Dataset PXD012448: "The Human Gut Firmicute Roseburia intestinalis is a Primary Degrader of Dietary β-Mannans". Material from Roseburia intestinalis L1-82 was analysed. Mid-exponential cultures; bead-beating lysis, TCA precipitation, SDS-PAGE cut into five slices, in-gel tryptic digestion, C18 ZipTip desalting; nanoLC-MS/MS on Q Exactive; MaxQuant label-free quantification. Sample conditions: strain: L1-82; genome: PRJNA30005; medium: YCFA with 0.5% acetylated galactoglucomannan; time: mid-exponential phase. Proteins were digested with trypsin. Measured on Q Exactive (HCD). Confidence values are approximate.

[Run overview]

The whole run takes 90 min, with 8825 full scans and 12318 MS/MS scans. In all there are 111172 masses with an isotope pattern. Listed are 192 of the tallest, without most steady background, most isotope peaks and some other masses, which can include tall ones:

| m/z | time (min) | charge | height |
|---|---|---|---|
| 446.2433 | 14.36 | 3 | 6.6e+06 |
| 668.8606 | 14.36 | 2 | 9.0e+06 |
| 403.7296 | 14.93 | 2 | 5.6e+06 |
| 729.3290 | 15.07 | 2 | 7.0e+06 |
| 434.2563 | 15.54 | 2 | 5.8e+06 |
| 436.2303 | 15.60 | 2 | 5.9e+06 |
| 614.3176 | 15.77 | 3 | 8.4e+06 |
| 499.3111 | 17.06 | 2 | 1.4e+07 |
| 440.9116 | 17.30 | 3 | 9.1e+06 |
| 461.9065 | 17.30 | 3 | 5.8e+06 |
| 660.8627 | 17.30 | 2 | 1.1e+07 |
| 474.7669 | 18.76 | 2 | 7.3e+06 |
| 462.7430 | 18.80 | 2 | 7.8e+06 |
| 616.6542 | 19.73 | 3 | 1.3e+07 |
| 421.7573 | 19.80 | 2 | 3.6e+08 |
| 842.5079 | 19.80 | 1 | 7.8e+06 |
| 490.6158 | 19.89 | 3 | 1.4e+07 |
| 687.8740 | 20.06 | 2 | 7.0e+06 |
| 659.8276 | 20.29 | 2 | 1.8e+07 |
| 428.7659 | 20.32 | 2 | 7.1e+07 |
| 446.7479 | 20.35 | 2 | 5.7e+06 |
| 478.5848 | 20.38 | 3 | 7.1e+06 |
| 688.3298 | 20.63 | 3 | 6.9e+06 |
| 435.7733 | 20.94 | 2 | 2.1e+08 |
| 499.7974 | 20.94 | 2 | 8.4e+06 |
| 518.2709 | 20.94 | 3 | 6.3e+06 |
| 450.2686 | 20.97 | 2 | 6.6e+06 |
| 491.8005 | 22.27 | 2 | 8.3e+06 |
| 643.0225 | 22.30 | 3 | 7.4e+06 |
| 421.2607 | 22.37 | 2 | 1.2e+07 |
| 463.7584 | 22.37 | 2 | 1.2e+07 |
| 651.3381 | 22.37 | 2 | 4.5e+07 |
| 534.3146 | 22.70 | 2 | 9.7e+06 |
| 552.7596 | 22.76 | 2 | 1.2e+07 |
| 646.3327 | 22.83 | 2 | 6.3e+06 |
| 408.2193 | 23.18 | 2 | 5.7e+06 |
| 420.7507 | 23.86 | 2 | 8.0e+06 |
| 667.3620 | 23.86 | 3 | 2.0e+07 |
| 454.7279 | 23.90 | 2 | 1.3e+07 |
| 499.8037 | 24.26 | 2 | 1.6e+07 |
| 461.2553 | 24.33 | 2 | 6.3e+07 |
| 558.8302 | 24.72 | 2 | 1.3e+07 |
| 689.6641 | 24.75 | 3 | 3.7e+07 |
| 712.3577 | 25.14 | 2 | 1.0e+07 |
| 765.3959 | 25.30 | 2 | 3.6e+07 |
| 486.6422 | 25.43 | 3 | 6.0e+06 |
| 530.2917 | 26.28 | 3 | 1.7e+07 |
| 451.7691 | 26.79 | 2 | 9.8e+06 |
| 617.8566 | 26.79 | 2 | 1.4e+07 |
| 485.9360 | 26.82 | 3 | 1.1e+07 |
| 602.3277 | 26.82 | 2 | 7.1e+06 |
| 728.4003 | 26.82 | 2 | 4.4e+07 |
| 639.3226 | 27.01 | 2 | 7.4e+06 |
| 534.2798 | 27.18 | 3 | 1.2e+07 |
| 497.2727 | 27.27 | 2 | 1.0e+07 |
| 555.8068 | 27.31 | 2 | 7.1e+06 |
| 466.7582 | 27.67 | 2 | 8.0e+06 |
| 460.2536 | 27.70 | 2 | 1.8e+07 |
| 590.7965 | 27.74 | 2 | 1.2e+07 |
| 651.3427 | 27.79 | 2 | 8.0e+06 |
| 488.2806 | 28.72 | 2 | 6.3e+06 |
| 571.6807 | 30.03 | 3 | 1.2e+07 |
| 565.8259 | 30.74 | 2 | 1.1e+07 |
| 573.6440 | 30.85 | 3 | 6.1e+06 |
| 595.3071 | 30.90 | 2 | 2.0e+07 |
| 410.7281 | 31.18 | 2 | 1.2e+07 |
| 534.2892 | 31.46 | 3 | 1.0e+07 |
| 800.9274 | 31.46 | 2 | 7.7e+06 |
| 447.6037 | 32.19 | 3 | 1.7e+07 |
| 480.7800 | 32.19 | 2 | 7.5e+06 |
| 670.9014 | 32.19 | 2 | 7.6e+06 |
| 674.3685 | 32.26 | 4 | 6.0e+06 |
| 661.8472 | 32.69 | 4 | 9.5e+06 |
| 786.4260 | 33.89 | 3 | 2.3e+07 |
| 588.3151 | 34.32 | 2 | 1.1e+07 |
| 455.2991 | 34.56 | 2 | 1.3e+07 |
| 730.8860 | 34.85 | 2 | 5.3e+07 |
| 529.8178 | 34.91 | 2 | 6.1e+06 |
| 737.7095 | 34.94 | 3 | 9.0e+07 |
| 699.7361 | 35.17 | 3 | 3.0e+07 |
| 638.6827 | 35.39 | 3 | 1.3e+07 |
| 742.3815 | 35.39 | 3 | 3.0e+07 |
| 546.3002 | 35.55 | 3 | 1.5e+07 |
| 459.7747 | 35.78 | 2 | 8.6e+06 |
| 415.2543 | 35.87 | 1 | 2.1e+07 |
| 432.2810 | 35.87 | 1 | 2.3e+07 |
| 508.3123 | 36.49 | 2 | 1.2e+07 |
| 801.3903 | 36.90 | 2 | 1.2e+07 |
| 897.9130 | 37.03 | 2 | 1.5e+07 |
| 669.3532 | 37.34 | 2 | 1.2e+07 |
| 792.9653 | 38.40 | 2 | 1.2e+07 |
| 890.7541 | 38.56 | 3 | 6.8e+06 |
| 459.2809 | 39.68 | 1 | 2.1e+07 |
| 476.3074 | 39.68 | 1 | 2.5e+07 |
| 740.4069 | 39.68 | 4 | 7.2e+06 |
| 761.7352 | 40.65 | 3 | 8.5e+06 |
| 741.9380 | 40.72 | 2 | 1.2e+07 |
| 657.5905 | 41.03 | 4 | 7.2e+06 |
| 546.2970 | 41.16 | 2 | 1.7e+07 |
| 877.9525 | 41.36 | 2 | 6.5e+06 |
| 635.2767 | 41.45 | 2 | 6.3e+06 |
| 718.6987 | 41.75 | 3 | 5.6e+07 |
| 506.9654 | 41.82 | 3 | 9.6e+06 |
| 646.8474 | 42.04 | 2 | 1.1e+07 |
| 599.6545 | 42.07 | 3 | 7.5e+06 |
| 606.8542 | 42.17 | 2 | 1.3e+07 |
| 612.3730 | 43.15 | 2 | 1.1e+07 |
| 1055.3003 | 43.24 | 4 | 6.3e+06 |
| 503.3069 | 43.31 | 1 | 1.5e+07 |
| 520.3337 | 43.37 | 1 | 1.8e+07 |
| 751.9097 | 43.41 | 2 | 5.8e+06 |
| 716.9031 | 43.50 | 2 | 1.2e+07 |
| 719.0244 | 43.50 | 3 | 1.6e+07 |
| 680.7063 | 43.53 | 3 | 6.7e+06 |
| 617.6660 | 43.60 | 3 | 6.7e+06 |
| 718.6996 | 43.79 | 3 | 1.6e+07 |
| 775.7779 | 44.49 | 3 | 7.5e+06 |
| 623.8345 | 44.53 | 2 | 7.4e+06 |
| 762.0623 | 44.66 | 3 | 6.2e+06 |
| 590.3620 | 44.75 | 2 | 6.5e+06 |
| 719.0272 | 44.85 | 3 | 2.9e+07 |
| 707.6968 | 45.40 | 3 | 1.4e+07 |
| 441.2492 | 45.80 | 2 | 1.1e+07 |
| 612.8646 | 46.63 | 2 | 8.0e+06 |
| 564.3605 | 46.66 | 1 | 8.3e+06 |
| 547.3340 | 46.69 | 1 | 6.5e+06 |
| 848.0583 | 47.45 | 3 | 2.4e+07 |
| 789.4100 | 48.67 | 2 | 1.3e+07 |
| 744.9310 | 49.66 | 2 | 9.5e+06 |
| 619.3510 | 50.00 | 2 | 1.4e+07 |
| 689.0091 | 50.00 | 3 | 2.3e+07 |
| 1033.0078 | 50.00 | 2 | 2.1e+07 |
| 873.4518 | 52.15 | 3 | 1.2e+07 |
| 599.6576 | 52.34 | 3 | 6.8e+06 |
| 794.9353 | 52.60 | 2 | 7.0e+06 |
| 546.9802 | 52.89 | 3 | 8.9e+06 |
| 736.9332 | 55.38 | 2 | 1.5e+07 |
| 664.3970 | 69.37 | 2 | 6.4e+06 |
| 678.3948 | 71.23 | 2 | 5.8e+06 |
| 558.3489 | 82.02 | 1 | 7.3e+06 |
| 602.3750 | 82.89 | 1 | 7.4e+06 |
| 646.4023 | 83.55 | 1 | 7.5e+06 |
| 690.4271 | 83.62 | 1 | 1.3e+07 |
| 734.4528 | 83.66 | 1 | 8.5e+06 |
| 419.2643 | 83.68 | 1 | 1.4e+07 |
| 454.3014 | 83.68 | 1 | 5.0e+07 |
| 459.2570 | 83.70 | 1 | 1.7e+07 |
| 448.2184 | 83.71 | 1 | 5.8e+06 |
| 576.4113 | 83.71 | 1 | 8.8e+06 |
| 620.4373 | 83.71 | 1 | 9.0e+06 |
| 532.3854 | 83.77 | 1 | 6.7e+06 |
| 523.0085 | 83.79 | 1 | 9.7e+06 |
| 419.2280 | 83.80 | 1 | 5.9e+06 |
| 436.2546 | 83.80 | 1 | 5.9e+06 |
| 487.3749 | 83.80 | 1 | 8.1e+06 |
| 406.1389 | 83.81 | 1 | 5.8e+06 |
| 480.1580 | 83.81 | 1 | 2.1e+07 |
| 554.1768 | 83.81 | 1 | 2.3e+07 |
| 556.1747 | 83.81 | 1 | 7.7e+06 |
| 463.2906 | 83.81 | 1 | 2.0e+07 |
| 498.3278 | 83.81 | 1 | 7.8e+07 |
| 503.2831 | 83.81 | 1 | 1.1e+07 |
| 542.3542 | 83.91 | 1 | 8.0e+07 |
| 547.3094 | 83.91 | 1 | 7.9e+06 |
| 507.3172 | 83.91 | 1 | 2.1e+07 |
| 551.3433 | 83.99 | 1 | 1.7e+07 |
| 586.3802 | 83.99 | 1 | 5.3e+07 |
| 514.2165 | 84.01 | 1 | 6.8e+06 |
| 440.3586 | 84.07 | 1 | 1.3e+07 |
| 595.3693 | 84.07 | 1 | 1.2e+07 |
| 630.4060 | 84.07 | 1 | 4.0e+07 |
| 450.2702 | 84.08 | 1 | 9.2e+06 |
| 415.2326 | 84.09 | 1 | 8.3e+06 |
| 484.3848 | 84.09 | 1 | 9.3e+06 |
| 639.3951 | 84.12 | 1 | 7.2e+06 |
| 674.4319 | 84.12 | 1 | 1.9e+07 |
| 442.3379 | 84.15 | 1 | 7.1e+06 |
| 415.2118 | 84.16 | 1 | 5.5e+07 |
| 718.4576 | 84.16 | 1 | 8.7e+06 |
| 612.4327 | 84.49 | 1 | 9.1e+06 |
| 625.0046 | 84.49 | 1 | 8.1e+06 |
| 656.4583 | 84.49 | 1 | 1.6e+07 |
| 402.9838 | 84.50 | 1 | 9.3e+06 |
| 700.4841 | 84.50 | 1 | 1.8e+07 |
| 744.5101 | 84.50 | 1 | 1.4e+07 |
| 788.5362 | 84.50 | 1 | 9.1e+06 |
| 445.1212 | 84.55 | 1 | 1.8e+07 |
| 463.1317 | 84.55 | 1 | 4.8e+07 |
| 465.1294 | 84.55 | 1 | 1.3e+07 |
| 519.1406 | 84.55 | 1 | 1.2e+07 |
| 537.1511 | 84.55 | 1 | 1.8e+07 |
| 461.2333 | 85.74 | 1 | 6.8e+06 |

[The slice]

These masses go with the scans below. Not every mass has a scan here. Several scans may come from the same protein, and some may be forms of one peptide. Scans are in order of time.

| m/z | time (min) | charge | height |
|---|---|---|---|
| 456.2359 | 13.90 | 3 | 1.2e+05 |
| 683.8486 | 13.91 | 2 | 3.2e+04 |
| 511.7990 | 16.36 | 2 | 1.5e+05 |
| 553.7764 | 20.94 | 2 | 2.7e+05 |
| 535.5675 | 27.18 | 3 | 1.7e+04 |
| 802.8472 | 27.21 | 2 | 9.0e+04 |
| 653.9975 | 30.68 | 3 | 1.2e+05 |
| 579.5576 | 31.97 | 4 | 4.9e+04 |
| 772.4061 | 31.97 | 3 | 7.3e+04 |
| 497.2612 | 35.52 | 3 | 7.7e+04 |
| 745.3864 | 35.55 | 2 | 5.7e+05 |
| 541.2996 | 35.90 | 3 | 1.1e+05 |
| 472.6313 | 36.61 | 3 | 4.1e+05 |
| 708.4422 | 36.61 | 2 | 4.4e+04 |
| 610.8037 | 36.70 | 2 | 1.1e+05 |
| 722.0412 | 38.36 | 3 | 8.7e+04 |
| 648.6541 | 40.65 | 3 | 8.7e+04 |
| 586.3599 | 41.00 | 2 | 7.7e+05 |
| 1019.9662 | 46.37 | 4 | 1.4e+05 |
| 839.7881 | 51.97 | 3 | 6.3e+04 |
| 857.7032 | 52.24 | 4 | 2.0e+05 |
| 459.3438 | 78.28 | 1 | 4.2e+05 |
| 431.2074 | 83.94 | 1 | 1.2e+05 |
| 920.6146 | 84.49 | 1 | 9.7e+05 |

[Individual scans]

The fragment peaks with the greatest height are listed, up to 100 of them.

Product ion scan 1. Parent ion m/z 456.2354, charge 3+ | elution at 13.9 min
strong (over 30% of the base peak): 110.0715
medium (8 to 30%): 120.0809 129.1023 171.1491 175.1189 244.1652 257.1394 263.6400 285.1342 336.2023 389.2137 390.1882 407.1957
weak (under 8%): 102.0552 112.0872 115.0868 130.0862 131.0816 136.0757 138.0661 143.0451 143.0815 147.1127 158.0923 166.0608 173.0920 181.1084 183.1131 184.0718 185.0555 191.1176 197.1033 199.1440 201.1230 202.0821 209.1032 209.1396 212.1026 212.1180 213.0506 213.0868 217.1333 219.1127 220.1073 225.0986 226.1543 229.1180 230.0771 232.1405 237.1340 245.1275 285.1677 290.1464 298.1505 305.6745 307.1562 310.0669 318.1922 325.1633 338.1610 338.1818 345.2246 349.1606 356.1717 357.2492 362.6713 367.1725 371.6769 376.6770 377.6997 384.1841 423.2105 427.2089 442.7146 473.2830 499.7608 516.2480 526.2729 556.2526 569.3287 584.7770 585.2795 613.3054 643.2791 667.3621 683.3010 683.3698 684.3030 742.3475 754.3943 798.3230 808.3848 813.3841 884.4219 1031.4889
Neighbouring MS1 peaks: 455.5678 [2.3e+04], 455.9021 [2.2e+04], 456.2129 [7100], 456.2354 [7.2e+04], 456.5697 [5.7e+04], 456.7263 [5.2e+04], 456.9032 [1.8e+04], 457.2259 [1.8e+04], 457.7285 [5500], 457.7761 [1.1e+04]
Candidate: VVHFAAESHVDR (99%)
Source protein: dTDP-glucose 4,6-dehydratase (rfbB, C7G9K0)
Identified fragments:
y1: 175.1189
y2: 290.1464
y3: 389.2137
y4: 526.2729
y4(2+): 263.6400
y5: 613.3054
y5(2+): 307.1562
y6: 742.3475
y6(2+): 371.6769
y7: 813.3841
y7(2+): 407.1957
y8: 884.4219
y8(2+): 442.7146
y9: 1031.4889
y9(2+): 516.2480
y10(2+): 584.7770
y10(3+): 390.1882
y11(3+): 423.2105
b2: 199.1440
b3: 336.2023
b7: 754.3943
b7(2+): 377.6997
y1-NH3: 158.0923
y5-H2O(2+): 298.1505
y6-H2O(2+): 362.6713
b3-H2O: 318.1922
a2: 171.1491
int AA-CO: 115.0868
int AA: 143.0815
int FA-CO: 191.1176
int SH-CO: 197.1033
int VH-CO: 209.1396
int FA: 219.1127
int SH: 225.0986
int VH: 237.1340
int HF-CO: 257.1394
int HF: 285.1342
int HFA: 356.1717
int HFAA: 427.2089
immonium E: 102.0552
immonium H: 110.0715
immonium R-NH3: 112.0872
immonium F: 120.0809

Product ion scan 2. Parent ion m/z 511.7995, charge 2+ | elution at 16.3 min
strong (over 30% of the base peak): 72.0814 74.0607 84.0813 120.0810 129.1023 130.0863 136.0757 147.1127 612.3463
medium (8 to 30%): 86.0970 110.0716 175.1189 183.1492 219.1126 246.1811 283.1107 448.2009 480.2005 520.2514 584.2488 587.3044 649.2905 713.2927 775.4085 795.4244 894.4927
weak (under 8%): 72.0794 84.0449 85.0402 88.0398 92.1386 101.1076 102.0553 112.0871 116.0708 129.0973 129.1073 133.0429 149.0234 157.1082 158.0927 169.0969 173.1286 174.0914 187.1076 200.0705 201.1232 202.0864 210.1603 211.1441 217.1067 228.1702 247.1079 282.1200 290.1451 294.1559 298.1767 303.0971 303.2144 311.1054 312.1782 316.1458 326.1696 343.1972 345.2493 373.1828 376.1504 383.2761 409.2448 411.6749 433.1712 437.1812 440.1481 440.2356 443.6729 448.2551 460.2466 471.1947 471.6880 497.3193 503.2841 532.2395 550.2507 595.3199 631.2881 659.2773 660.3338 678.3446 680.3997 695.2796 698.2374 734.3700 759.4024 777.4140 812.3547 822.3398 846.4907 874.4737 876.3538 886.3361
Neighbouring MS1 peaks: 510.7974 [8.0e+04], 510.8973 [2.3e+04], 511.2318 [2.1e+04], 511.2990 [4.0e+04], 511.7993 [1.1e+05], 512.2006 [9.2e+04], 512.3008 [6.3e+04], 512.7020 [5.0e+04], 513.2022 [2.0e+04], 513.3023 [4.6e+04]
Candidate: KVDSFTVVK (99%)
Source protein: Ion-translocating oxidoreductase complex subunit G (rnfG, C7GDH3)
Identified fragments:
y1: 147.1127
y2: 246.1811
y3: 345.2493
y6: 680.3997
y7: 795.4244
y8: 894.4927
b2: 228.1702
b3: 343.1972
b6: 678.3446
b7: 777.4140
y1-H2O: 129.1023
y1-NH3: 130.0863
b2-H2O: 210.1603
b2-NH3: 211.1441
b3-NH3: 326.1696
b6-H2O: 660.3338
b7-H2O: 759.4024
a1: 101.1076
p-NH3(2+): 503.2841
immonium V: 72.0814
immonium T: 74.0607
immonium K-NH3: 84.0813
immonium D: 88.0398
immonium F: 120.0810
Probably mixed in: M[+15.9949]YEFM[+15.9949]DR (2+), giving y1 175.1189, y2 290.1451, b2 311.1054, y3 437.1812, b3 440.1481, y4 584.2488, y5 713.2927, y6 876.3538

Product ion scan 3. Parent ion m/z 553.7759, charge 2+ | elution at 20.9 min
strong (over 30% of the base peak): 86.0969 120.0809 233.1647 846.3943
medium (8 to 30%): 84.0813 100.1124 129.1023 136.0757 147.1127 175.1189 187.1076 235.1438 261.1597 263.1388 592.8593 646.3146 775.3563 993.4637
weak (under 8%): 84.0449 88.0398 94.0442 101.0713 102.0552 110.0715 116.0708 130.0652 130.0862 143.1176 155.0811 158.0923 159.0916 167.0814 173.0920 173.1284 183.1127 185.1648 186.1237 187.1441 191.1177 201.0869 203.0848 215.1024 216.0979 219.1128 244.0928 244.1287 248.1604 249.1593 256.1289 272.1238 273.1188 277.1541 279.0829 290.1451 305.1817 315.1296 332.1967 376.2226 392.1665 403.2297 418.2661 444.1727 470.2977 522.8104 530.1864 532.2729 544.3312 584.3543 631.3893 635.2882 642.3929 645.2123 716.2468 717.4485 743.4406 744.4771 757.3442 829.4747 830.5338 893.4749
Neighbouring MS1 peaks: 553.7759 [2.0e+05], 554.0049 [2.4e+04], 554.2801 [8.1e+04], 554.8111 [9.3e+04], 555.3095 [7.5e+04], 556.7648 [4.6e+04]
Candidate: IFAENEIDR (99%)
Source protein: dTDP-glucose 4,6-dehydratase (rfbB, C7G9K0)
Identified fragments:
y1: 175.1189
y2: 290.1451
y3: 403.2297
y4: 532.2729
y5: 646.3146
y6: 775.3563
y7: 846.3943
y8: 993.4637
b2: 261.1597
b3: 332.1967
y1-NH3: 158.0923
y2-NH3: 273.1188
y6-H2O: 757.3442
a2: 233.1647
int AE-CO: 173.0920
int FA-CO: 191.1177
int AE: 201.0869
int EN-CO: 216.0979
int FA: 219.1128
int EN: 244.0928
int AEN: 315.1296
int AENE: 444.1727
immonium E-H2O: 84.0449
immonium L/I: 86.0969
immonium D: 88.0398
immonium E: 102.0552
immonium F: 120.0809

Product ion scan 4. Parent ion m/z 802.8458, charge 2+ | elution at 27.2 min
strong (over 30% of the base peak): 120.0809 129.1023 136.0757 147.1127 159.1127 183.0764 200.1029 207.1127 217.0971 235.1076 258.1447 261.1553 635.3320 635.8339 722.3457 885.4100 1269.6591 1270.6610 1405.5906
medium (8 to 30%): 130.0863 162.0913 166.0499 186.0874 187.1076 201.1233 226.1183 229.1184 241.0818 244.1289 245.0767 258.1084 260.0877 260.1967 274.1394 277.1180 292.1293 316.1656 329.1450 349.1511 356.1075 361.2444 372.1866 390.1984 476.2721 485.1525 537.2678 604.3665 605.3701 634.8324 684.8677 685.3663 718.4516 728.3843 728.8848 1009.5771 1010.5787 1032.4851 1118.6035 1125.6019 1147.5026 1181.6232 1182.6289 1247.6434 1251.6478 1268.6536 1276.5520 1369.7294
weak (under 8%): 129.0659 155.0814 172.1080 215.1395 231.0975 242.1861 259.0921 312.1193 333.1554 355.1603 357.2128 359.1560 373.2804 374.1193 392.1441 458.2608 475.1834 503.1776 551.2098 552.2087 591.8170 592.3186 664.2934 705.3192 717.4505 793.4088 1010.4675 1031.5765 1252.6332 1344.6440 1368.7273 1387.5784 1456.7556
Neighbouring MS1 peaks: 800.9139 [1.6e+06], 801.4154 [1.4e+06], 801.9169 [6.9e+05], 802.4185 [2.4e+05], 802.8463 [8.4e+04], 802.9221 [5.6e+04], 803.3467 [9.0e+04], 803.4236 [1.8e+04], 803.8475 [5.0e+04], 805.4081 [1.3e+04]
Candidate: AQEEDFYGQFENK (99%)
Source protein: Ion-translocating oxidoreductase complex subunit G (rnfG, C7GDH3)
Identified fragments:
y1: 147.1127
y2: 261.1553
y3: 390.1984
y4: 537.2678
y6: 722.3457
y7: 885.4100
y8: 1032.4851
y9: 1147.5026
y10: 1276.5520
y11: 1405.5906
b2: 200.1029
b3: 329.1450
y1-H2O: 129.1023
y1-NH3: 130.0863
y2-NH3: 244.1289
y3-H2O: 372.1866
y6-NH3: 705.3192
y11-H2O: 1387.5784
b2-NH3: 183.0764
b3-NH3: 312.1193
a2: 172.1080
int GQF: 333.1554
int YGQ: 349.1511
int EED-H2O: 356.1075
int EED: 374.1193
int EDF: 392.1441
immonium F: 120.0809
immonium Y: 136.0757

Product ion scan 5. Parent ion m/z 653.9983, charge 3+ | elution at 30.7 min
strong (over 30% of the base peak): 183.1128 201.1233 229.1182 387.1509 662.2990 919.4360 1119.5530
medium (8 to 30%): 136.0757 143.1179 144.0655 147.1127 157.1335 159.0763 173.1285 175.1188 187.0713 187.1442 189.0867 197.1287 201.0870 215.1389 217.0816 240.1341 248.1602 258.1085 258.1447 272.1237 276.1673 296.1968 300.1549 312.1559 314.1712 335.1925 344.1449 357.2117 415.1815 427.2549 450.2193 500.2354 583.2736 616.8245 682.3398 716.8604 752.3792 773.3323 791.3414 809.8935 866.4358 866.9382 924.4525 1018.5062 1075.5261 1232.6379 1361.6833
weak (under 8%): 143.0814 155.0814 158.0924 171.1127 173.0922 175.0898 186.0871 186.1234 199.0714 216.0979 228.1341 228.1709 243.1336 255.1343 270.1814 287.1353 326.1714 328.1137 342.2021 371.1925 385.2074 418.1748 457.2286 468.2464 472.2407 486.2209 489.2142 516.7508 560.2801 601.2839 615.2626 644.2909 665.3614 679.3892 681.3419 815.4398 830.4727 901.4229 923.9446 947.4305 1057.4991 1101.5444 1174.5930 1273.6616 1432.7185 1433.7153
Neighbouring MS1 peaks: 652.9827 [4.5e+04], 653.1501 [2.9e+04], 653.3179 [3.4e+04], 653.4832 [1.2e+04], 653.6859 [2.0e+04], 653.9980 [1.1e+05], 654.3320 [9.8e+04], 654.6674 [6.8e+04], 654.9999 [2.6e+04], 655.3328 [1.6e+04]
Candidate: LDIDAAEITVKEPDDSTK (99%)
Source protein: DUF4097 domain-containing protein (RIL182_01086, C7G6H4)
Identified fragments:
y1: 147.1127
y2: 248.1602
y3: 335.1925
y4: 450.2193
y6: 662.2990
y7: 791.3414
y8: 919.4360
y9: 1018.5062
y10: 1119.5530
y10(2+): 560.2801
y11: 1232.6379
y11(2+): 616.8245
y12: 1361.6833
y12(2+): 681.3419
y13: 1432.7185
y13(2+): 716.8604
y14(2+): 752.3792
y15(2+): 809.8935
y16(2+): 866.4358
y17(2+): 923.9446
b2: 229.1182
b3: 342.2021
b4: 457.2286
y6-H2O: 644.2909
y7-H2O: 773.3323
y8-H2O: 901.4229
y10-H2O: 1101.5444
a2: 201.1233
int AA: 143.0814
int DA-CO: 159.0763
int AE-CO: 173.0922
int DA: 187.0713
int IT-CO: 187.1442
int ST: 189.0867
int IT-H2O: 197.1287
int AE: 201.0870
int IT: 215.1389
int VK: 228.1709
int KE-H2O: 240.1341
int EI: 243.1336
int DAA: 258.1085
int KE: 258.1447
int AAE: 272.1237
int IDA: 300.1549
int AEI: 314.1712
int PDD: 328.1137
int DID: 344.1449
int VKE: 357.2117
int IDAA: 371.1925
int AAEI: 385.2074
int DAAE: 387.1509
int DIDA: 415.1815
y16(2+) 13C: 866.9382
y17(2+) 13C: 924.4525

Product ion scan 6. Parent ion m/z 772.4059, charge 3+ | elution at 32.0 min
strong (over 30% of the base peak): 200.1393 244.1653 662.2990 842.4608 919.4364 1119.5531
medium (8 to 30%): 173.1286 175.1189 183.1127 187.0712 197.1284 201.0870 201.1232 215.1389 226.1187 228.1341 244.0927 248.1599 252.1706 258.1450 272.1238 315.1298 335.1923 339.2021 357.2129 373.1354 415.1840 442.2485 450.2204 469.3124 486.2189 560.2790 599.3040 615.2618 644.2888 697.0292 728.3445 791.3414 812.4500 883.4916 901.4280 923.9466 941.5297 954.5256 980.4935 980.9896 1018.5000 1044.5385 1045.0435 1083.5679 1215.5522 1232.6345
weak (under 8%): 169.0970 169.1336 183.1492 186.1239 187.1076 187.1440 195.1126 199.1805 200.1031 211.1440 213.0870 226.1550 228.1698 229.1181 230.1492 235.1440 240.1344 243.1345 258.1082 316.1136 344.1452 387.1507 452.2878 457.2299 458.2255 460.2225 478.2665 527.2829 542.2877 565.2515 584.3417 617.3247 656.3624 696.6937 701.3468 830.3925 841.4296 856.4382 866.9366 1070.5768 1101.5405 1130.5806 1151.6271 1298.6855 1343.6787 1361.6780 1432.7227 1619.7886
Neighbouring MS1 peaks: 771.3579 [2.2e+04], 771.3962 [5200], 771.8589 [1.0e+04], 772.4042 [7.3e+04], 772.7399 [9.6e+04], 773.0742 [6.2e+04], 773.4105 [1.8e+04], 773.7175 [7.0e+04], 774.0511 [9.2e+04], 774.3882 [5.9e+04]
Compared with scan 5, the neutral mass is about 355.22 Da heavier. The peaks in common include scan 5's y8, y9, y10, y10(2+), y11, y12, y13 and y17(2+). Shifted by that mass: that scan's b2 to 584.3417 (b5 here), b4 to 812.4500 (b7 here).
Candidate: NIKLDIDAAEITVKEPDDSTK (99%)
Source protein: DUF4097 domain-containing protein (RIL182_01086, C7G6H4)
Identified fragments:
y2: 248.1599
y3: 335.1923
y4: 450.2204
y5: 565.2515
y6: 662.2990
y7: 791.3414
y8: 919.4364
y8(2+): 460.2225
y9: 1018.5000
y10: 1119.5531
y10(2+): 560.2790
y11: 1232.6345
y12: 1361.6780
y13: 1432.7227
y17(2+): 923.9466
y18(2+): 980.4935
y19(2+): 1044.5385
y19(3+): 696.6937
b2: 228.1341
b4: 469.3124
b5: 584.3417
b7: 812.4500
b8: 883.4916
b8(2+): 442.2485
b9: 954.5256
b10: 1083.5679
b10(2+): 542.2877
y2-H2O: 230.1492
y6-H2O: 644.2888
y8-H2O: 901.4280
y10-H2O: 1101.5405
y12-H2O: 1343.6787
b3-NH3: 339.2021
b4-NH3: 452.2878
b4-H2O(2+): 226.1550
a2: 200.1393
int TV-CO: 173.1286
int TV-H2O: 183.1127
int DA: 187.0712
int IT-CO: 187.1440
int IT-H2O: 197.1284
int AE: 201.0870
int TV: 201.1232
int PD: 213.0870
int IT: 215.1389
int VK: 228.1698
int LD: 229.1181
int KE-H2O: 240.1344
int EI: 243.1345
int DAA: 258.1082
int KE: 258.1450
int AAE: 272.1238
int DID: 344.1452
int KLD: 357.2129
int DAAE: 387.1507
int DIDA: 415.1840
int LDID: 457.2299
y19(3+) 13C: 697.0292
y18(2+) 13C: 980.9896
y19(2+) 13C: 1045.0435

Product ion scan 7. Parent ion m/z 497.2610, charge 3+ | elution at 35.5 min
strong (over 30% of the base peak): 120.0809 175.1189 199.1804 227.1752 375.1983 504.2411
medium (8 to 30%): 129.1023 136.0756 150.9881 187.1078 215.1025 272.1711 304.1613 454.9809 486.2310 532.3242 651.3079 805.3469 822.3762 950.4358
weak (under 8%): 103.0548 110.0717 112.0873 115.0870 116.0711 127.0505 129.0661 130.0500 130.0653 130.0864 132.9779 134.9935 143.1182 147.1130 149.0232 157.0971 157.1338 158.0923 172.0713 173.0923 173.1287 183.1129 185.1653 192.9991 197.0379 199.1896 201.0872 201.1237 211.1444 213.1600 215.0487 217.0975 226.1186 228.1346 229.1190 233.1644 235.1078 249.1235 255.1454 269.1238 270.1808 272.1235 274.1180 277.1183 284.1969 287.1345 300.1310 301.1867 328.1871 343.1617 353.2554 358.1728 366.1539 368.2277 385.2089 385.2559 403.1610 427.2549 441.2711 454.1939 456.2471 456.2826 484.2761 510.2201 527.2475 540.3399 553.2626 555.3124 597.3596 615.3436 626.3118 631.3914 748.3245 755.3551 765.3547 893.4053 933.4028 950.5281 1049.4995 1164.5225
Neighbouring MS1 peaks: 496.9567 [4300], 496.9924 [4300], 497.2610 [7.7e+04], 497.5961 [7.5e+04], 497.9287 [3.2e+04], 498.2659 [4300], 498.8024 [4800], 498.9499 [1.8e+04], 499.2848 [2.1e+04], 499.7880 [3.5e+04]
Candidate: LIVDVGAGNFEAER (99%)
Source protein: DUF4097 domain-containing protein (RIL182_01086, C7G6H4)
Identified fragments:
y1: 175.1189
y2: 304.1613
y3: 375.1983
y4: 504.2411
y5: 651.3079
y6: 765.3547
y7: 822.3762
y8: 893.4053
y9: 950.4358
y10: 1049.4995
y11: 1164.5225
b2: 227.1752
b4: 441.2711
b5: 540.3399
b6: 597.3596
y1-NH3: 158.0923
y2-NH3: 287.1345
y3-NH3: 358.1728
y4-H2O: 486.2310
y6-NH3: 748.3245
y7-NH3: 805.3469
y9-NH3: 933.4028
a2: 199.1804
int GA: 129.0661
int VG-CO: 129.1023
int VG: 157.0971
int GN: 172.0713
int EA-CO: 173.0923
int IV-CO: 185.1653
int VD-CO: 187.1078
int EA: 201.0872
int IV: 213.1600
int VD: 215.1025
int VGA: 228.1346
int FE-CO: 249.1235
int DVG: 272.1235
int FE: 277.1183
int GAGN: 300.1310
int IVD: 328.1871
int DVGA: 343.1617
int IVDV: 427.2549
immonium R-NH3: 112.0873
immonium F: 120.0809

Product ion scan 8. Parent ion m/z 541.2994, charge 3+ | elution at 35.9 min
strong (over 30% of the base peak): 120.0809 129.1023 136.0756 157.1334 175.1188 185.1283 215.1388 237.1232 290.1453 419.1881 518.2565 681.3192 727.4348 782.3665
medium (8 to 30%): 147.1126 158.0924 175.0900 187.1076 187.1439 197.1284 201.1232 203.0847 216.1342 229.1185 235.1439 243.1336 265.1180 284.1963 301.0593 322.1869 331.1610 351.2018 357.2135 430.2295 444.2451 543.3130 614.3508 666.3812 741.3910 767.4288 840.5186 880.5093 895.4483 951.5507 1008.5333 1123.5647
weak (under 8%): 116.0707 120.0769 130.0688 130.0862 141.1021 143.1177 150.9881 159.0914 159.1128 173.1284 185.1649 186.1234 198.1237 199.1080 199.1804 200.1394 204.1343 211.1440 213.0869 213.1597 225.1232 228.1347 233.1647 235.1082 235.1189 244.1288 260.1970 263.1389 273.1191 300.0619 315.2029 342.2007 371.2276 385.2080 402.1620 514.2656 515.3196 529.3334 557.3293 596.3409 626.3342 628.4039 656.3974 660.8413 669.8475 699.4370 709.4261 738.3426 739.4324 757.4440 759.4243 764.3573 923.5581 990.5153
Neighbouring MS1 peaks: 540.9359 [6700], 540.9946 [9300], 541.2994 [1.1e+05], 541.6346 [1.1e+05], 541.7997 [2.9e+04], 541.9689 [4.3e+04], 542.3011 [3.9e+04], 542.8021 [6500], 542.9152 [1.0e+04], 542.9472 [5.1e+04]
Candidate: ALVSKDLITYVEDR (99%)
Source protein: dTDP-glucose 4,6-dehydratase (rfbB, C7G9K0)
Identified fragments:
y1: 175.1188
y2: 290.1453
y3: 419.1881
y4: 518.2565
y5: 681.3192
y6: 782.3665
y7: 895.4483
y8: 1008.5333
y9: 1123.5647
y10(2+): 626.3342
y11(2+): 669.8475
b2: 185.1283
b3: 284.1963
b4: 371.2276
b6: 614.3508
b7: 727.4348
b8: 840.5186
y1-NH3: 158.0924
y2-NH3: 273.1191
y3-NH3: 402.1620
y6-H2O: 764.3573
y8-H2O: 990.5153
y11-H2O(2+): 660.8413
b6-H2O: 596.3409
b7-H2O: 709.4261
b9-H2O: 923.5581
a2: 157.1334
a7: 699.4370
int VS-CO: 159.1128
int LV-CO: 185.1649
int VS: 187.1076
int IT-CO: 187.1439
int IT-H2O: 197.1284
int SK-H2O: 198.1237
int DL-CO: 201.1232
int LV: 213.1597
int IT: 215.1388
int SK: 216.1342
int DL: 229.1185
int YV-CO: 235.1439
int TY-CO: 237.1232
int KD: 244.1288
int YV: 263.1389
int TY: 265.1180
int VSK: 315.2029
int SKD: 331.1610
int DLI: 342.2007
int KDL: 357.2135
int VSKD: 430.2295
int SKDL: 444.2451
immonium Y: 136.0756
Probably mixed in: MAITSAFTLK (2+), giving y1 147.1126, b2 203.0847, y2 260.1970, y6 666.3812, y7 767.4288, y8 880.5093, y9 951.5507

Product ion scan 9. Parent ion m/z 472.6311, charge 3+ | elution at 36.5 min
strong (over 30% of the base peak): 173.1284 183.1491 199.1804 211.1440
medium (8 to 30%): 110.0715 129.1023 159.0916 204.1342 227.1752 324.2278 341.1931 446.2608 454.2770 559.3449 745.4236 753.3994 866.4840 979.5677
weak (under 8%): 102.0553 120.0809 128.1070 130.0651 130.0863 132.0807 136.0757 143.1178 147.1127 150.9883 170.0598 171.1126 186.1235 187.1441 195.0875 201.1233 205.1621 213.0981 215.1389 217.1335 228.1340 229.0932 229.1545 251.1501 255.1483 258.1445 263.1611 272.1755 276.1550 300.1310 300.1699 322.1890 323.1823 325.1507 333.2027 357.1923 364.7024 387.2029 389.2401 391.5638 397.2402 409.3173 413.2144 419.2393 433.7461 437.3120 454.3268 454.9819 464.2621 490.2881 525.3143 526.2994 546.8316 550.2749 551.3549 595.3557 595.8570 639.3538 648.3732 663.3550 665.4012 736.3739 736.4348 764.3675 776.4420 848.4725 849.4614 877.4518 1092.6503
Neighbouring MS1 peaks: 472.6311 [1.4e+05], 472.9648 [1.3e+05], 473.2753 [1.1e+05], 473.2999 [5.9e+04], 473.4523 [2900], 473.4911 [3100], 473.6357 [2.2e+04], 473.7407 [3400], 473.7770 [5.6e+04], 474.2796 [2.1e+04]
Candidate: LIPLIINNALHGK (99%)
Source protein: dTDP-glucose 4,6-dehydratase (rfbB, C7G9K0)
Identified fragments:
y1: 147.1127
y2: 204.1342
y3: 341.1931
y4: 454.2770
y5: 525.3143
y5(2+): 263.1611
y6: 639.3538
y7: 753.3994
y8: 866.4840
y8(2+): 433.7461
y9: 979.5677
y9(2+): 490.2881
y10: 1092.6503
y10(2+): 546.8316
y11(2+): 595.3557
y11(3+): 397.2402
b2: 227.1752
b3: 324.2278
b4: 437.3120
y1-H2O: 129.1023
y1-NH3: 130.0863
y2-H2O: 186.1235
y3-H2O: 323.1823
y7-NH3: 736.3739
y8-NH3: 849.4614
a2: 199.1804
a4: 409.3173
int IP-CO: 183.1491
int HG: 195.0875
int IP: 211.1440
int IN: 228.1340
int NN: 229.0932
int LH: 251.1501
int NNA: 300.1310
int ALH: 322.1890
int INNA: 413.2144
int PLIIN: 551.3549
int PLIINN: 665.4012
immonium H: 110.0715
y11(2+) 13C: 595.8570
Probably mixed in: SLWLGLEK (2+), giving b2 201.1233, y2 276.1550, b3 387.2029, y3 389.2401, y4 446.2608, y5 559.3449, y6 745.4236

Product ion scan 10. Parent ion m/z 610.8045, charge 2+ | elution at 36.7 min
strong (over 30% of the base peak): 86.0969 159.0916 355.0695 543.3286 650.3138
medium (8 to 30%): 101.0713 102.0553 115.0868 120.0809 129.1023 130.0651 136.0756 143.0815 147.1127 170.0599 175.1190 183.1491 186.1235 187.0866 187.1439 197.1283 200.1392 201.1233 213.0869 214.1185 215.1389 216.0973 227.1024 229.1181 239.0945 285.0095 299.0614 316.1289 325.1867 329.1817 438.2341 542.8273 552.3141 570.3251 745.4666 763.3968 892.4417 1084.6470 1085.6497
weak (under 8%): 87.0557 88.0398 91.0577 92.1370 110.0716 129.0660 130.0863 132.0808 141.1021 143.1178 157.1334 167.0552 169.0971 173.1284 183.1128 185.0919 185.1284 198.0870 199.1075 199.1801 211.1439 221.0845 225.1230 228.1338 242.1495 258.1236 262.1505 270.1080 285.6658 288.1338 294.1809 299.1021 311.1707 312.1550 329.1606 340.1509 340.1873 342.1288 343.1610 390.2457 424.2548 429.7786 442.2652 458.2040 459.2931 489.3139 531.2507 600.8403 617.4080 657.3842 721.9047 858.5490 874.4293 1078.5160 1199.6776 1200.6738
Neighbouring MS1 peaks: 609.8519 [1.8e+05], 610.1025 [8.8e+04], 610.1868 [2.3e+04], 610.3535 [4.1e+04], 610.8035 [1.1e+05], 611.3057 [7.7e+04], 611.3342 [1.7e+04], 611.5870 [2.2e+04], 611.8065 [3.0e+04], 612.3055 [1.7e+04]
Candidate: AAWELPDGSFK (99%)
Source protein: dTDP-glucose 4,6-dehydratase (rfbB, C7G9K0)
Identified fragments:
y1: 147.1127
y2: 294.1809
y4: 438.2341
y6: 650.3138
y7: 763.3968
y8: 892.4417
y9: 1078.5160
b2: 143.0815
b3: 329.1606
b4: 458.2040
y1-H2O: 129.1023
y1-NH3: 130.0863
y8-H2O: 874.4293
y9-NH3(2+): 531.2507
a2: 115.0868
int PDG: 270.1080
int ELP: 340.1873
immonium L/I: 86.0969
immonium D: 88.0398
immonium E: 102.0553
immonium F: 120.0809
immonium W: 159.0916

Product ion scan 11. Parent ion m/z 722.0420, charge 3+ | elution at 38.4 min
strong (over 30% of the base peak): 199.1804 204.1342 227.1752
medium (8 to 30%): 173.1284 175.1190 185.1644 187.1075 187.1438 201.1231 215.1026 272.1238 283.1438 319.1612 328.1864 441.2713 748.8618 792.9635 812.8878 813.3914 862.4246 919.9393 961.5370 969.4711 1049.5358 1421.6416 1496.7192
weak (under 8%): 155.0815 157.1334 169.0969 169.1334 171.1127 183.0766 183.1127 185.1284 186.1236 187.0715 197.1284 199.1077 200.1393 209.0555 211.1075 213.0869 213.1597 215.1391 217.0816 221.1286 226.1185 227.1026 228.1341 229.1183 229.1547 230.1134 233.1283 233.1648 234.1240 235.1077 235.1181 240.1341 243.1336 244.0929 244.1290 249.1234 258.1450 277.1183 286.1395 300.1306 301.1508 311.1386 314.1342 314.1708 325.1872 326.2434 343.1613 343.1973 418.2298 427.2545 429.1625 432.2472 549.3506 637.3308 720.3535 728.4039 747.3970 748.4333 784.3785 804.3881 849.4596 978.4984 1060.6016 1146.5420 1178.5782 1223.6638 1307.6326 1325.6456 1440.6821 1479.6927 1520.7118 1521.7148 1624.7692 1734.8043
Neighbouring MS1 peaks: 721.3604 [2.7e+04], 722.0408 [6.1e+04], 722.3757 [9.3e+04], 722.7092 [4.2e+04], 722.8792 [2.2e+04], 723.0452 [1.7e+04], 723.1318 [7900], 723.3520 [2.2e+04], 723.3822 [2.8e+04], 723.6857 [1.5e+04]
Against scan 7, the neutral mass is about 674.34 Da heavier. The peaks in common include scan 7's b2 and b4. Shifted by that mass: that scan's y1 to 849.4596 (y7 here), y2 to 978.4984 (y8 here), y3 to 1049.5358 (y9 here), y4 to 1178.5782 (y10 here), y5 to 1325.6456 (y11 here).
Candidate: LIVDVGAGNFEAERFQVDGK (99%)
Source protein: DUF4097 domain-containing protein (RIL182_01086, C7G6H4)
Identified fragments:
y2: 204.1342
y3: 319.1612
y4: 418.2298
y7: 849.4596
y8: 978.4984
y9: 1049.5358
y10: 1178.5782
y11: 1325.6456
y12(2+): 720.3535
y13: 1496.7192
y13(2+): 748.8618
y14(2+): 784.3785
y15: 1624.7692
y15(2+): 812.8878
y16(2+): 862.4246
y17(2+): 919.9393
y18(2+): 969.4711
b2: 227.1752
b3: 326.2434
b4: 441.2713
y2-H2O: 186.1236
y2-NH3: 187.1075
y3-H2O: 301.1508
y11-H2O: 1307.6326
y13-NH3: 1479.6927
a2: 199.1804
int IV-CO: 185.1644
int QV-CO: 200.1393
int IV: 213.1597
int VD: 215.1026
int QV: 228.1341
int FE-CO: 249.1234
int DVG: 272.1238
int FE: 277.1183
int GAGN: 300.1306
int VDV: 314.1708
int IVD: 328.1864
int QVD: 343.1613
int IVDV: 427.2545
y15(2+) 13C: 813.3914
Probably mixed in: YFTPDTDVYVTLSVEKER (3+), giving y1 175.1190, b2 311.1386, y6 747.3970, y8 961.5370, y9 1060.6016, y10 1223.6638

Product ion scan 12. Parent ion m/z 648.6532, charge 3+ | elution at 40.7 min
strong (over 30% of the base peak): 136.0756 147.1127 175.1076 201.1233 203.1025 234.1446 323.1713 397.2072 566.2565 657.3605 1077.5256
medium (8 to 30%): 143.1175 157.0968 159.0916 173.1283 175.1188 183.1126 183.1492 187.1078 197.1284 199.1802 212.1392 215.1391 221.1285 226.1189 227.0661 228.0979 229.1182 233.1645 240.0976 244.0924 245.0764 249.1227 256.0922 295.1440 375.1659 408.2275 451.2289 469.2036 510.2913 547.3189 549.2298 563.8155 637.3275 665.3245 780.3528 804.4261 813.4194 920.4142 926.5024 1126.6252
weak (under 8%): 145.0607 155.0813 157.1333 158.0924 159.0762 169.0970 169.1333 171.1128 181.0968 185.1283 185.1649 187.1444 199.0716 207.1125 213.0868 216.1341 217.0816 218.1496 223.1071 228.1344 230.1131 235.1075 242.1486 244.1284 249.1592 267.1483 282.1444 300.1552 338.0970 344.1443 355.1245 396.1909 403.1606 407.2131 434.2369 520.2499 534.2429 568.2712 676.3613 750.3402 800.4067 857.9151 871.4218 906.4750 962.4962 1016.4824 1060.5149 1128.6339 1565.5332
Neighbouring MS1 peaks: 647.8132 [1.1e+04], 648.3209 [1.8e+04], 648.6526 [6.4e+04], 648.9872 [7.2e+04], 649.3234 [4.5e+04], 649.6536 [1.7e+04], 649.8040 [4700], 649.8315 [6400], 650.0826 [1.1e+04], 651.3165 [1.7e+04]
Candidate: no confident match

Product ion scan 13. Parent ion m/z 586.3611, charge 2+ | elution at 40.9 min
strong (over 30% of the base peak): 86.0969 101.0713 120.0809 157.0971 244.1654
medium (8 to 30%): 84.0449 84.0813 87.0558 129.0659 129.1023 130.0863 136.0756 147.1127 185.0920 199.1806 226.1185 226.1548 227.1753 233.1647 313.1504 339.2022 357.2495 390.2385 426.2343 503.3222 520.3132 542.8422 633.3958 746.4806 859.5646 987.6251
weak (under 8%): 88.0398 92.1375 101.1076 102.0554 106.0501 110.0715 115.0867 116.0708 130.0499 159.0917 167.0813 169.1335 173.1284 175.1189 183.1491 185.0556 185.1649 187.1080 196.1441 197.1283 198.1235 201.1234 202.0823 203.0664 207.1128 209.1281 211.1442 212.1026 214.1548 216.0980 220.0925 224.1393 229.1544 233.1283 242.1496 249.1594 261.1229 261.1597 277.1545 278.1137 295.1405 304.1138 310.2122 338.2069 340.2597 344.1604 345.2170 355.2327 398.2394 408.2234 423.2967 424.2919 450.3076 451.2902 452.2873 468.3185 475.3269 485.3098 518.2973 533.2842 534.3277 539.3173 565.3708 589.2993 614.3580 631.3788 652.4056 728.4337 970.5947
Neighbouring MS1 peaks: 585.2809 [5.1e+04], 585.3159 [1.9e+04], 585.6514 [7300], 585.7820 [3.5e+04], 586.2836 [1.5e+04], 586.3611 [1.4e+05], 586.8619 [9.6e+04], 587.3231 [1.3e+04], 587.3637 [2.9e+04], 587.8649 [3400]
Candidate: SPQIILYLPK (99%)
Source protein: DUF4097 domain-containing protein (RIL182_01086, C7G6H4)
Identified fragments:
y1: 147.1127
y2: 244.1654
y3: 357.2495
y4: 520.3132
y5: 633.3958
y6: 746.4806
y7: 859.5646
y8: 987.6251
y9(2+): 542.8422
b2: 185.0920
b3: 313.1504
b4: 426.2343
b5: 539.3173
b6: 652.4056
y1-H2O: 129.1023
y1-NH3: 130.0863
y2-H2O: 226.1548
y8-NH3: 970.5947
y9-NH3(2+): 534.3277
b2-H2O: 167.0813
b3-H2O: 295.1405
b4-H2O: 408.2234
a2: 157.0971
a4: 398.2394
int LP-CO: 183.1491
int PQ-CO: 198.1235
int II-CO: 199.1806
int LP: 211.1442
int QI-CO: 214.1548
int PQ: 226.1185
int II: 227.1753
int QI: 242.1496
int LY-CO: 249.1594
int LY: 277.1545
int PQI: 339.2022
int IIL: 340.2597
int QII: 355.2327
int ILY: 390.2385
int PQII: 452.2873
int QIIL: 468.3185
int IILY: 503.3222
int PQIIL: 565.3708
int PQIILY: 728.4337
immonium Q-NH3: 84.0449
immonium K-NH3: 84.0813
immonium L/I: 86.0969
immonium Q: 101.0713
immonium K: 101.1076
immonium Y: 136.0756

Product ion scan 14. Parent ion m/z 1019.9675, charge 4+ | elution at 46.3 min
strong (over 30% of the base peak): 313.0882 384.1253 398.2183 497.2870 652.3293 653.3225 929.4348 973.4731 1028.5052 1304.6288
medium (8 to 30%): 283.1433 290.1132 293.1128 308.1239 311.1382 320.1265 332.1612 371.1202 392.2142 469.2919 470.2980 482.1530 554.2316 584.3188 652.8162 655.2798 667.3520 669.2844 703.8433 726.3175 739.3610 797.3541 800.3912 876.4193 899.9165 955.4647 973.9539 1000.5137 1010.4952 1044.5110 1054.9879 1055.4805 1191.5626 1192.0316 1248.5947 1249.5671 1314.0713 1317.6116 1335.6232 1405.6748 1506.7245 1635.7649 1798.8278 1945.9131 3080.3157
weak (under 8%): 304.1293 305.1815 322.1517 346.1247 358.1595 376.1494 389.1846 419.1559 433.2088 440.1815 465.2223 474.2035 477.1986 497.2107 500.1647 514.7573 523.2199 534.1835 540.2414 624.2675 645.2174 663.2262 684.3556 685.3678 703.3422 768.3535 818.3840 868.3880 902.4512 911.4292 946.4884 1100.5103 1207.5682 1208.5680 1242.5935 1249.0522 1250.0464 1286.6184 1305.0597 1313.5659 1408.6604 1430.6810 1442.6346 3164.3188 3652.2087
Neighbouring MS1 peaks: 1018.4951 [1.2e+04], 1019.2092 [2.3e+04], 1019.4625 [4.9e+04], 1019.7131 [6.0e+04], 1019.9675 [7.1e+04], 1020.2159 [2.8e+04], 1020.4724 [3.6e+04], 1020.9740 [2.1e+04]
Candidate: FLHVSTDEVYGSLEDDGTYFYETTPYAPHSPYSASK at M+3 (99%)
Source protein: dTDP-glucose 4,6-dehydratase (rfbB, C7G9K0)
Identified fragments:
y3: 305.1815
y4: 392.2142
y6: 652.3293
y7: 739.3610
y8: 876.4193
y9: 973.4731
y10: 1044.5110
y11: 1207.5682
y12: 1304.6288
y12(2+): 652.8162
y13: 1405.6748
y13(2+): 703.3422
y14: 1506.7245
y15: 1635.7649
y15(2+): 818.3840
y16: 1798.8278
y16(2+): 899.9165
y17: 1945.9131
y18(2+): 1054.9879
y22(2+): 1249.0522
y23(2+): 1313.5659
b3: 398.2183
b4: 497.2870
b5: 584.3188
b6: 685.3678
b7: 800.3912
b8: 929.4348
b8(2+): 465.2223
b9: 1028.5052
b9(2+): 514.7573
b10: 1191.5626
b11: 1248.5947
b12: 1335.6232
y9-H2O: 955.4647
y12-H2O: 1286.6184
y23-NH3(2+): 1305.0597
b6-H2O: 667.3520
b8-H2O: 911.4292
b9-H2O: 1010.4952
b12-H2O: 1317.6116
a4: 469.2919
a9: 1000.5137
int YF-CO: 283.1433
int YGS-H2O: 290.1132
int YE: 293.1128
int YGS: 308.1239
int YF: 311.1382
int PHS: 322.1517
int PYA: 332.1612
int TDE: 346.1247
int LED: 358.1595
int TPYA: 433.2088
int FYE: 440.1815
int YFY: 474.2035
y12(2+) 13C: 653.3225
y13(2+) 13C: 703.8433
y18(2+) 13C: 1055.4805
y11 13C: 1208.5680
y23(2+) 13C: 1314.0713

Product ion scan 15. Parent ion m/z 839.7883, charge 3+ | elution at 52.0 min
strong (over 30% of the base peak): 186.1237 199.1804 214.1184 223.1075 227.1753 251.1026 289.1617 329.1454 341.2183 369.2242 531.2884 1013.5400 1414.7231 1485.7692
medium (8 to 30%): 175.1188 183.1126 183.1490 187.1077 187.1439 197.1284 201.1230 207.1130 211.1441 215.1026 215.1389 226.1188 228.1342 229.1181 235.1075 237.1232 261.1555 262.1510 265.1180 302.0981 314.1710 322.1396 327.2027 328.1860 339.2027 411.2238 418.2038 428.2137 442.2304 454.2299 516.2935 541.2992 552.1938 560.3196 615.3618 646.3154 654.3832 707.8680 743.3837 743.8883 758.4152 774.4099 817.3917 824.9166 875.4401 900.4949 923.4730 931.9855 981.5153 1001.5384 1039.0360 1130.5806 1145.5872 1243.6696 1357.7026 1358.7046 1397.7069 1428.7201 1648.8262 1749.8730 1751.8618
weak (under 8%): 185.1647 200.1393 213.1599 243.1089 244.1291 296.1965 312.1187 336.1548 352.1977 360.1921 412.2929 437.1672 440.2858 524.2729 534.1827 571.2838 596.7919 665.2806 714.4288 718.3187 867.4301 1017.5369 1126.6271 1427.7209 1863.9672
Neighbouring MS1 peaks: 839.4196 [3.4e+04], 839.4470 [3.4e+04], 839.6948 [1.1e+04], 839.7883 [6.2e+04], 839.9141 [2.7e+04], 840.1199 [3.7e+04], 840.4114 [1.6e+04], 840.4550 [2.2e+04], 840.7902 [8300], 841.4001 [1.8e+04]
Candidate: IINVDVLTYAGNLENLKDIENR at M+1 (99%)
Source protein: dTDP-glucose 4,6-dehydratase (rfbB, C7G9K0)
Identified fragments:
y1: 175.1188
y2: 289.1617
y3: 418.2038
y4: 531.2884
y5: 646.3154
y6: 774.4099
y8: 1001.5384
y9: 1130.5806
y10: 1243.6696
y11: 1357.7026
y12: 1414.7231
y12(2+): 707.8680
y13: 1485.7692
y13(2+): 743.3837
y14: 1648.8262
y14(2+): 824.9166
y15: 1749.8730
y15(2+): 875.4401
y16(2+): 931.9855
y17(2+): 981.5153
y18(2+): 1039.0360
y20(2+): 1145.5872
b2: 227.1753
b3: 341.2183
b4: 440.2858
b6: 654.3832
y12-NH3: 1397.7069
y16-NH3(2+): 923.4730
a2: 199.1804
a4: 412.2929
int VL-CO: 185.1647
int NV-CO: 186.1237
int VD-CO: 187.1077
int LT-CO: 187.1439
int LT-H2O: 197.1284
int IN-CO: 200.1393
int DI-CO: 201.1230
int YA-CO: 207.1130
int VL: 213.1599
int NV: 214.1184
int VD: 215.1026
int LT: 215.1389
int IN: 228.1342
int DI: 229.1181
int YA: 235.1075
int TY-CO: 237.1232
int AGN: 243.1089
int KD: 244.1291
int TY: 265.1180
int VDV: 314.1710
int INV: 327.2027
int DVL: 328.1860
int NVD: 329.1454
int TYA: 336.1548
int NVDV: 428.2137
int INVD: 442.2304
y13(2+) 13C: 743.8883
y11 13C: 1358.7046

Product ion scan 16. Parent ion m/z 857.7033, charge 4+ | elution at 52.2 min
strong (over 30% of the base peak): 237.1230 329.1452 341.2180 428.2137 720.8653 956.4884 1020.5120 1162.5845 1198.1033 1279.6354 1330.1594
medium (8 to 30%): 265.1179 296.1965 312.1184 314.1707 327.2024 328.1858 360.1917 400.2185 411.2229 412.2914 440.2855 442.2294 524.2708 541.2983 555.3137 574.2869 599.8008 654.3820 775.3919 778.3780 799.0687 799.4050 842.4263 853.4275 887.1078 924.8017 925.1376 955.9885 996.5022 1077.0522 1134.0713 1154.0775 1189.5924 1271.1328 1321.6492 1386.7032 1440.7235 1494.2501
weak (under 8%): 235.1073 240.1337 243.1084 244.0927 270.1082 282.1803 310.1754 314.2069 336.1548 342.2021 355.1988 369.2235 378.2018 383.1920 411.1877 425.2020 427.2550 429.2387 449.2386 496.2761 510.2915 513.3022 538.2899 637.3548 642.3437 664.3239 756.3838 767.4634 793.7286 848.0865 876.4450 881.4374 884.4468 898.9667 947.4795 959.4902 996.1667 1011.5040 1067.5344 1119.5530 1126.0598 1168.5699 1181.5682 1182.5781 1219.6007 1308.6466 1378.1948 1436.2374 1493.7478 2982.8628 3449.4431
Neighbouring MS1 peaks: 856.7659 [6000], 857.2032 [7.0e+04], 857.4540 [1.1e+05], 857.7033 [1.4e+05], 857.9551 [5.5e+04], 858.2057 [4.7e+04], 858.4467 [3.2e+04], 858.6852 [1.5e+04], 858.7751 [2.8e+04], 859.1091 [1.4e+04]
Candidate: IINVDVLTYAGNLENLKDIENRENYTFVR at M+2 (99%)
Source protein: dTDP-glucose 4,6-dehydratase (rfbB, C7G9K0)
Identified fragments:
y6: 799.4050
y9(2+): 599.8008
y10(2+): 664.3239
y11: 1440.7235
y11(2+): 720.8653
y12(2+): 778.3780
y13(2+): 842.4263
y14(2+): 898.9667
y15(2+): 955.9885
y16(2+): 1020.5120
y17(2+): 1077.0522
y18(2+): 1134.0713
y18(3+): 756.3838
y19(2+): 1162.5845
y19(3+): 775.3919
y20(2+): 1198.1033
y20(3+): 799.0687
y21(2+): 1279.6354
y21(3+): 853.4275
y22(2+): 1330.1594
y22(3+): 887.1078
y23(2+): 1386.7032
y23(3+): 924.8017
y24(2+): 1436.2374
y25(2+): 1493.7478
y25(3+): 996.1667
b3: 341.2180
b4: 440.2855
b5: 555.3137
b6: 654.3820
b7: 767.4634
y8-NH3: 1067.5344
y9-NH3: 1181.5682
y15-NH3(2+): 947.4795
y16-H2O(2+): 1011.5040
y19-NH3(2+): 1154.0775
y20-NH3(2+): 1189.5924
y22-NH3(2+): 1321.6492
y23-NH3(2+): 1378.1948
b5-NH3: 538.2899
b6-NH3: 637.3548
b26-H2O(2+): 1494.2501
a4: 412.2914
int YA: 235.1073
int TY-CO: 237.1230
int AGN: 243.1084
int EN: 244.0927
int TY: 265.1179
int VLT-H2O: 296.1965
int VDV: 314.1707
int VLT: 314.2069
int INV: 327.2024
int DVL: 328.1858
int NVD: 329.1452
int TYA: 336.1548
int LTY-H2O: 360.1917
int LTY: 378.2018
int VDVL: 427.2550
int NVDV: 428.2137
int INVD: 442.2294
int LTYA: 449.2386
y23(3+) 13C: 925.1376
y15(2+) 13C: 956.4884
y25(3+) 13C: 996.5022
y9-NH3 13C: 1182.5781

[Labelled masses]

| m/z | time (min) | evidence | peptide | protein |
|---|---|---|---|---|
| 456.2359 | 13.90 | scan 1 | VVHFAAESHVDR | rfbB |
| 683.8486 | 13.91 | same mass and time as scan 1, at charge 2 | VVHFAAESHVDR | rfbB |
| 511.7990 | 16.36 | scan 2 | KVDSFTVVK | rnfG |
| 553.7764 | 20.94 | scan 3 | IFAENEIDR | rfbB |
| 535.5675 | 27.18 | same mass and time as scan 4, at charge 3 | AQEEDFYGQFENK | rnfG |
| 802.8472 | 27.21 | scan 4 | AQEEDFYGQFENK | rnfG |
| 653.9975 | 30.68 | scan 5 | LDIDAAEITVKEPDDSTK | DUF4097 domain-containing protein (C7G6H4) |
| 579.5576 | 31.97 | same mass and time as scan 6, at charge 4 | NIKLDIDAAEITVKEPDDSTK | DUF4097 domain-containing protein (C7G6H4) |
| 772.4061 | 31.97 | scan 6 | NIKLDIDAAEITVKEPDDSTK | DUF4097 domain-containing protein (C7G6H4) |
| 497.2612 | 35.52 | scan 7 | LIVDVGAGNFEAER | DUF4097 domain-containing protein (C7G6H4) |
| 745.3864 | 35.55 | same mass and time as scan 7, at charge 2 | LIVDVGAGNFEAER | DUF4097 domain-containing protein (C7G6H4) |
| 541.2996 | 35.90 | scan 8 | ALVSKDLITYVEDR | rfbB |
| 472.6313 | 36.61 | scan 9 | LIPLIINNALHGK | rfbB |
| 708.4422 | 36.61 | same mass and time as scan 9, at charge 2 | LIPLIINNALHGK | rfbB |
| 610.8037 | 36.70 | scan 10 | AAWELPDGSFK | rfbB |
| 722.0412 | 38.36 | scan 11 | LIVDVGAGNFEAERFQVDGK | DUF4097 domain-containing protein (C7G6H4) |
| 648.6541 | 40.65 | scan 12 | unassigned | - |
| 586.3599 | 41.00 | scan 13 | SPQIILYLPK | DUF4097 domain-containing protein (C7G6H4) |
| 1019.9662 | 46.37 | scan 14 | FLHVSTDEVYGSLEDDGTYFYETTPYAPHSPYSASK at M+3 | rfbB |
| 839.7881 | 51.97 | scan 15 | IINVDVLTYAGNLENLKDIENR at M+1 | rfbB |
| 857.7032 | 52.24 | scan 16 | IINVDVLTYAGNLENLKDIENRENYTFVR at M+2 | rfbB |
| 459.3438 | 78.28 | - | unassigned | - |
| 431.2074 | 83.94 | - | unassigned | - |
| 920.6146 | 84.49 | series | probably an ethoxylated polymer, in a series with steps of C2H4O | - |

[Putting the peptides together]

- Scans 1, 3, 8, 9, 10, 14, 15 and 16: 8 peptides of dTDP-glucose 4,6-dehydratase (rfbB, C7G9K0). These scans cover residues 44-72, 84-104, 129-139, 144-179, 215-227 and 297-310 of its 373 residues.
- Scans 2 and 4: 2 peptides of Ion-translocating oxidoreductase complex subunit G (rnfG, C7GDH3). These scans cover residues 140-161 of its 203 residues.
- Scans 5, 6, 7, 11 and 13: 5 peptides of DUF4097 domain-containing protein (RIL182_01086, C7G6H4). These scans cover residues 123-143, 179-188 and 216-235 of its 345 residues.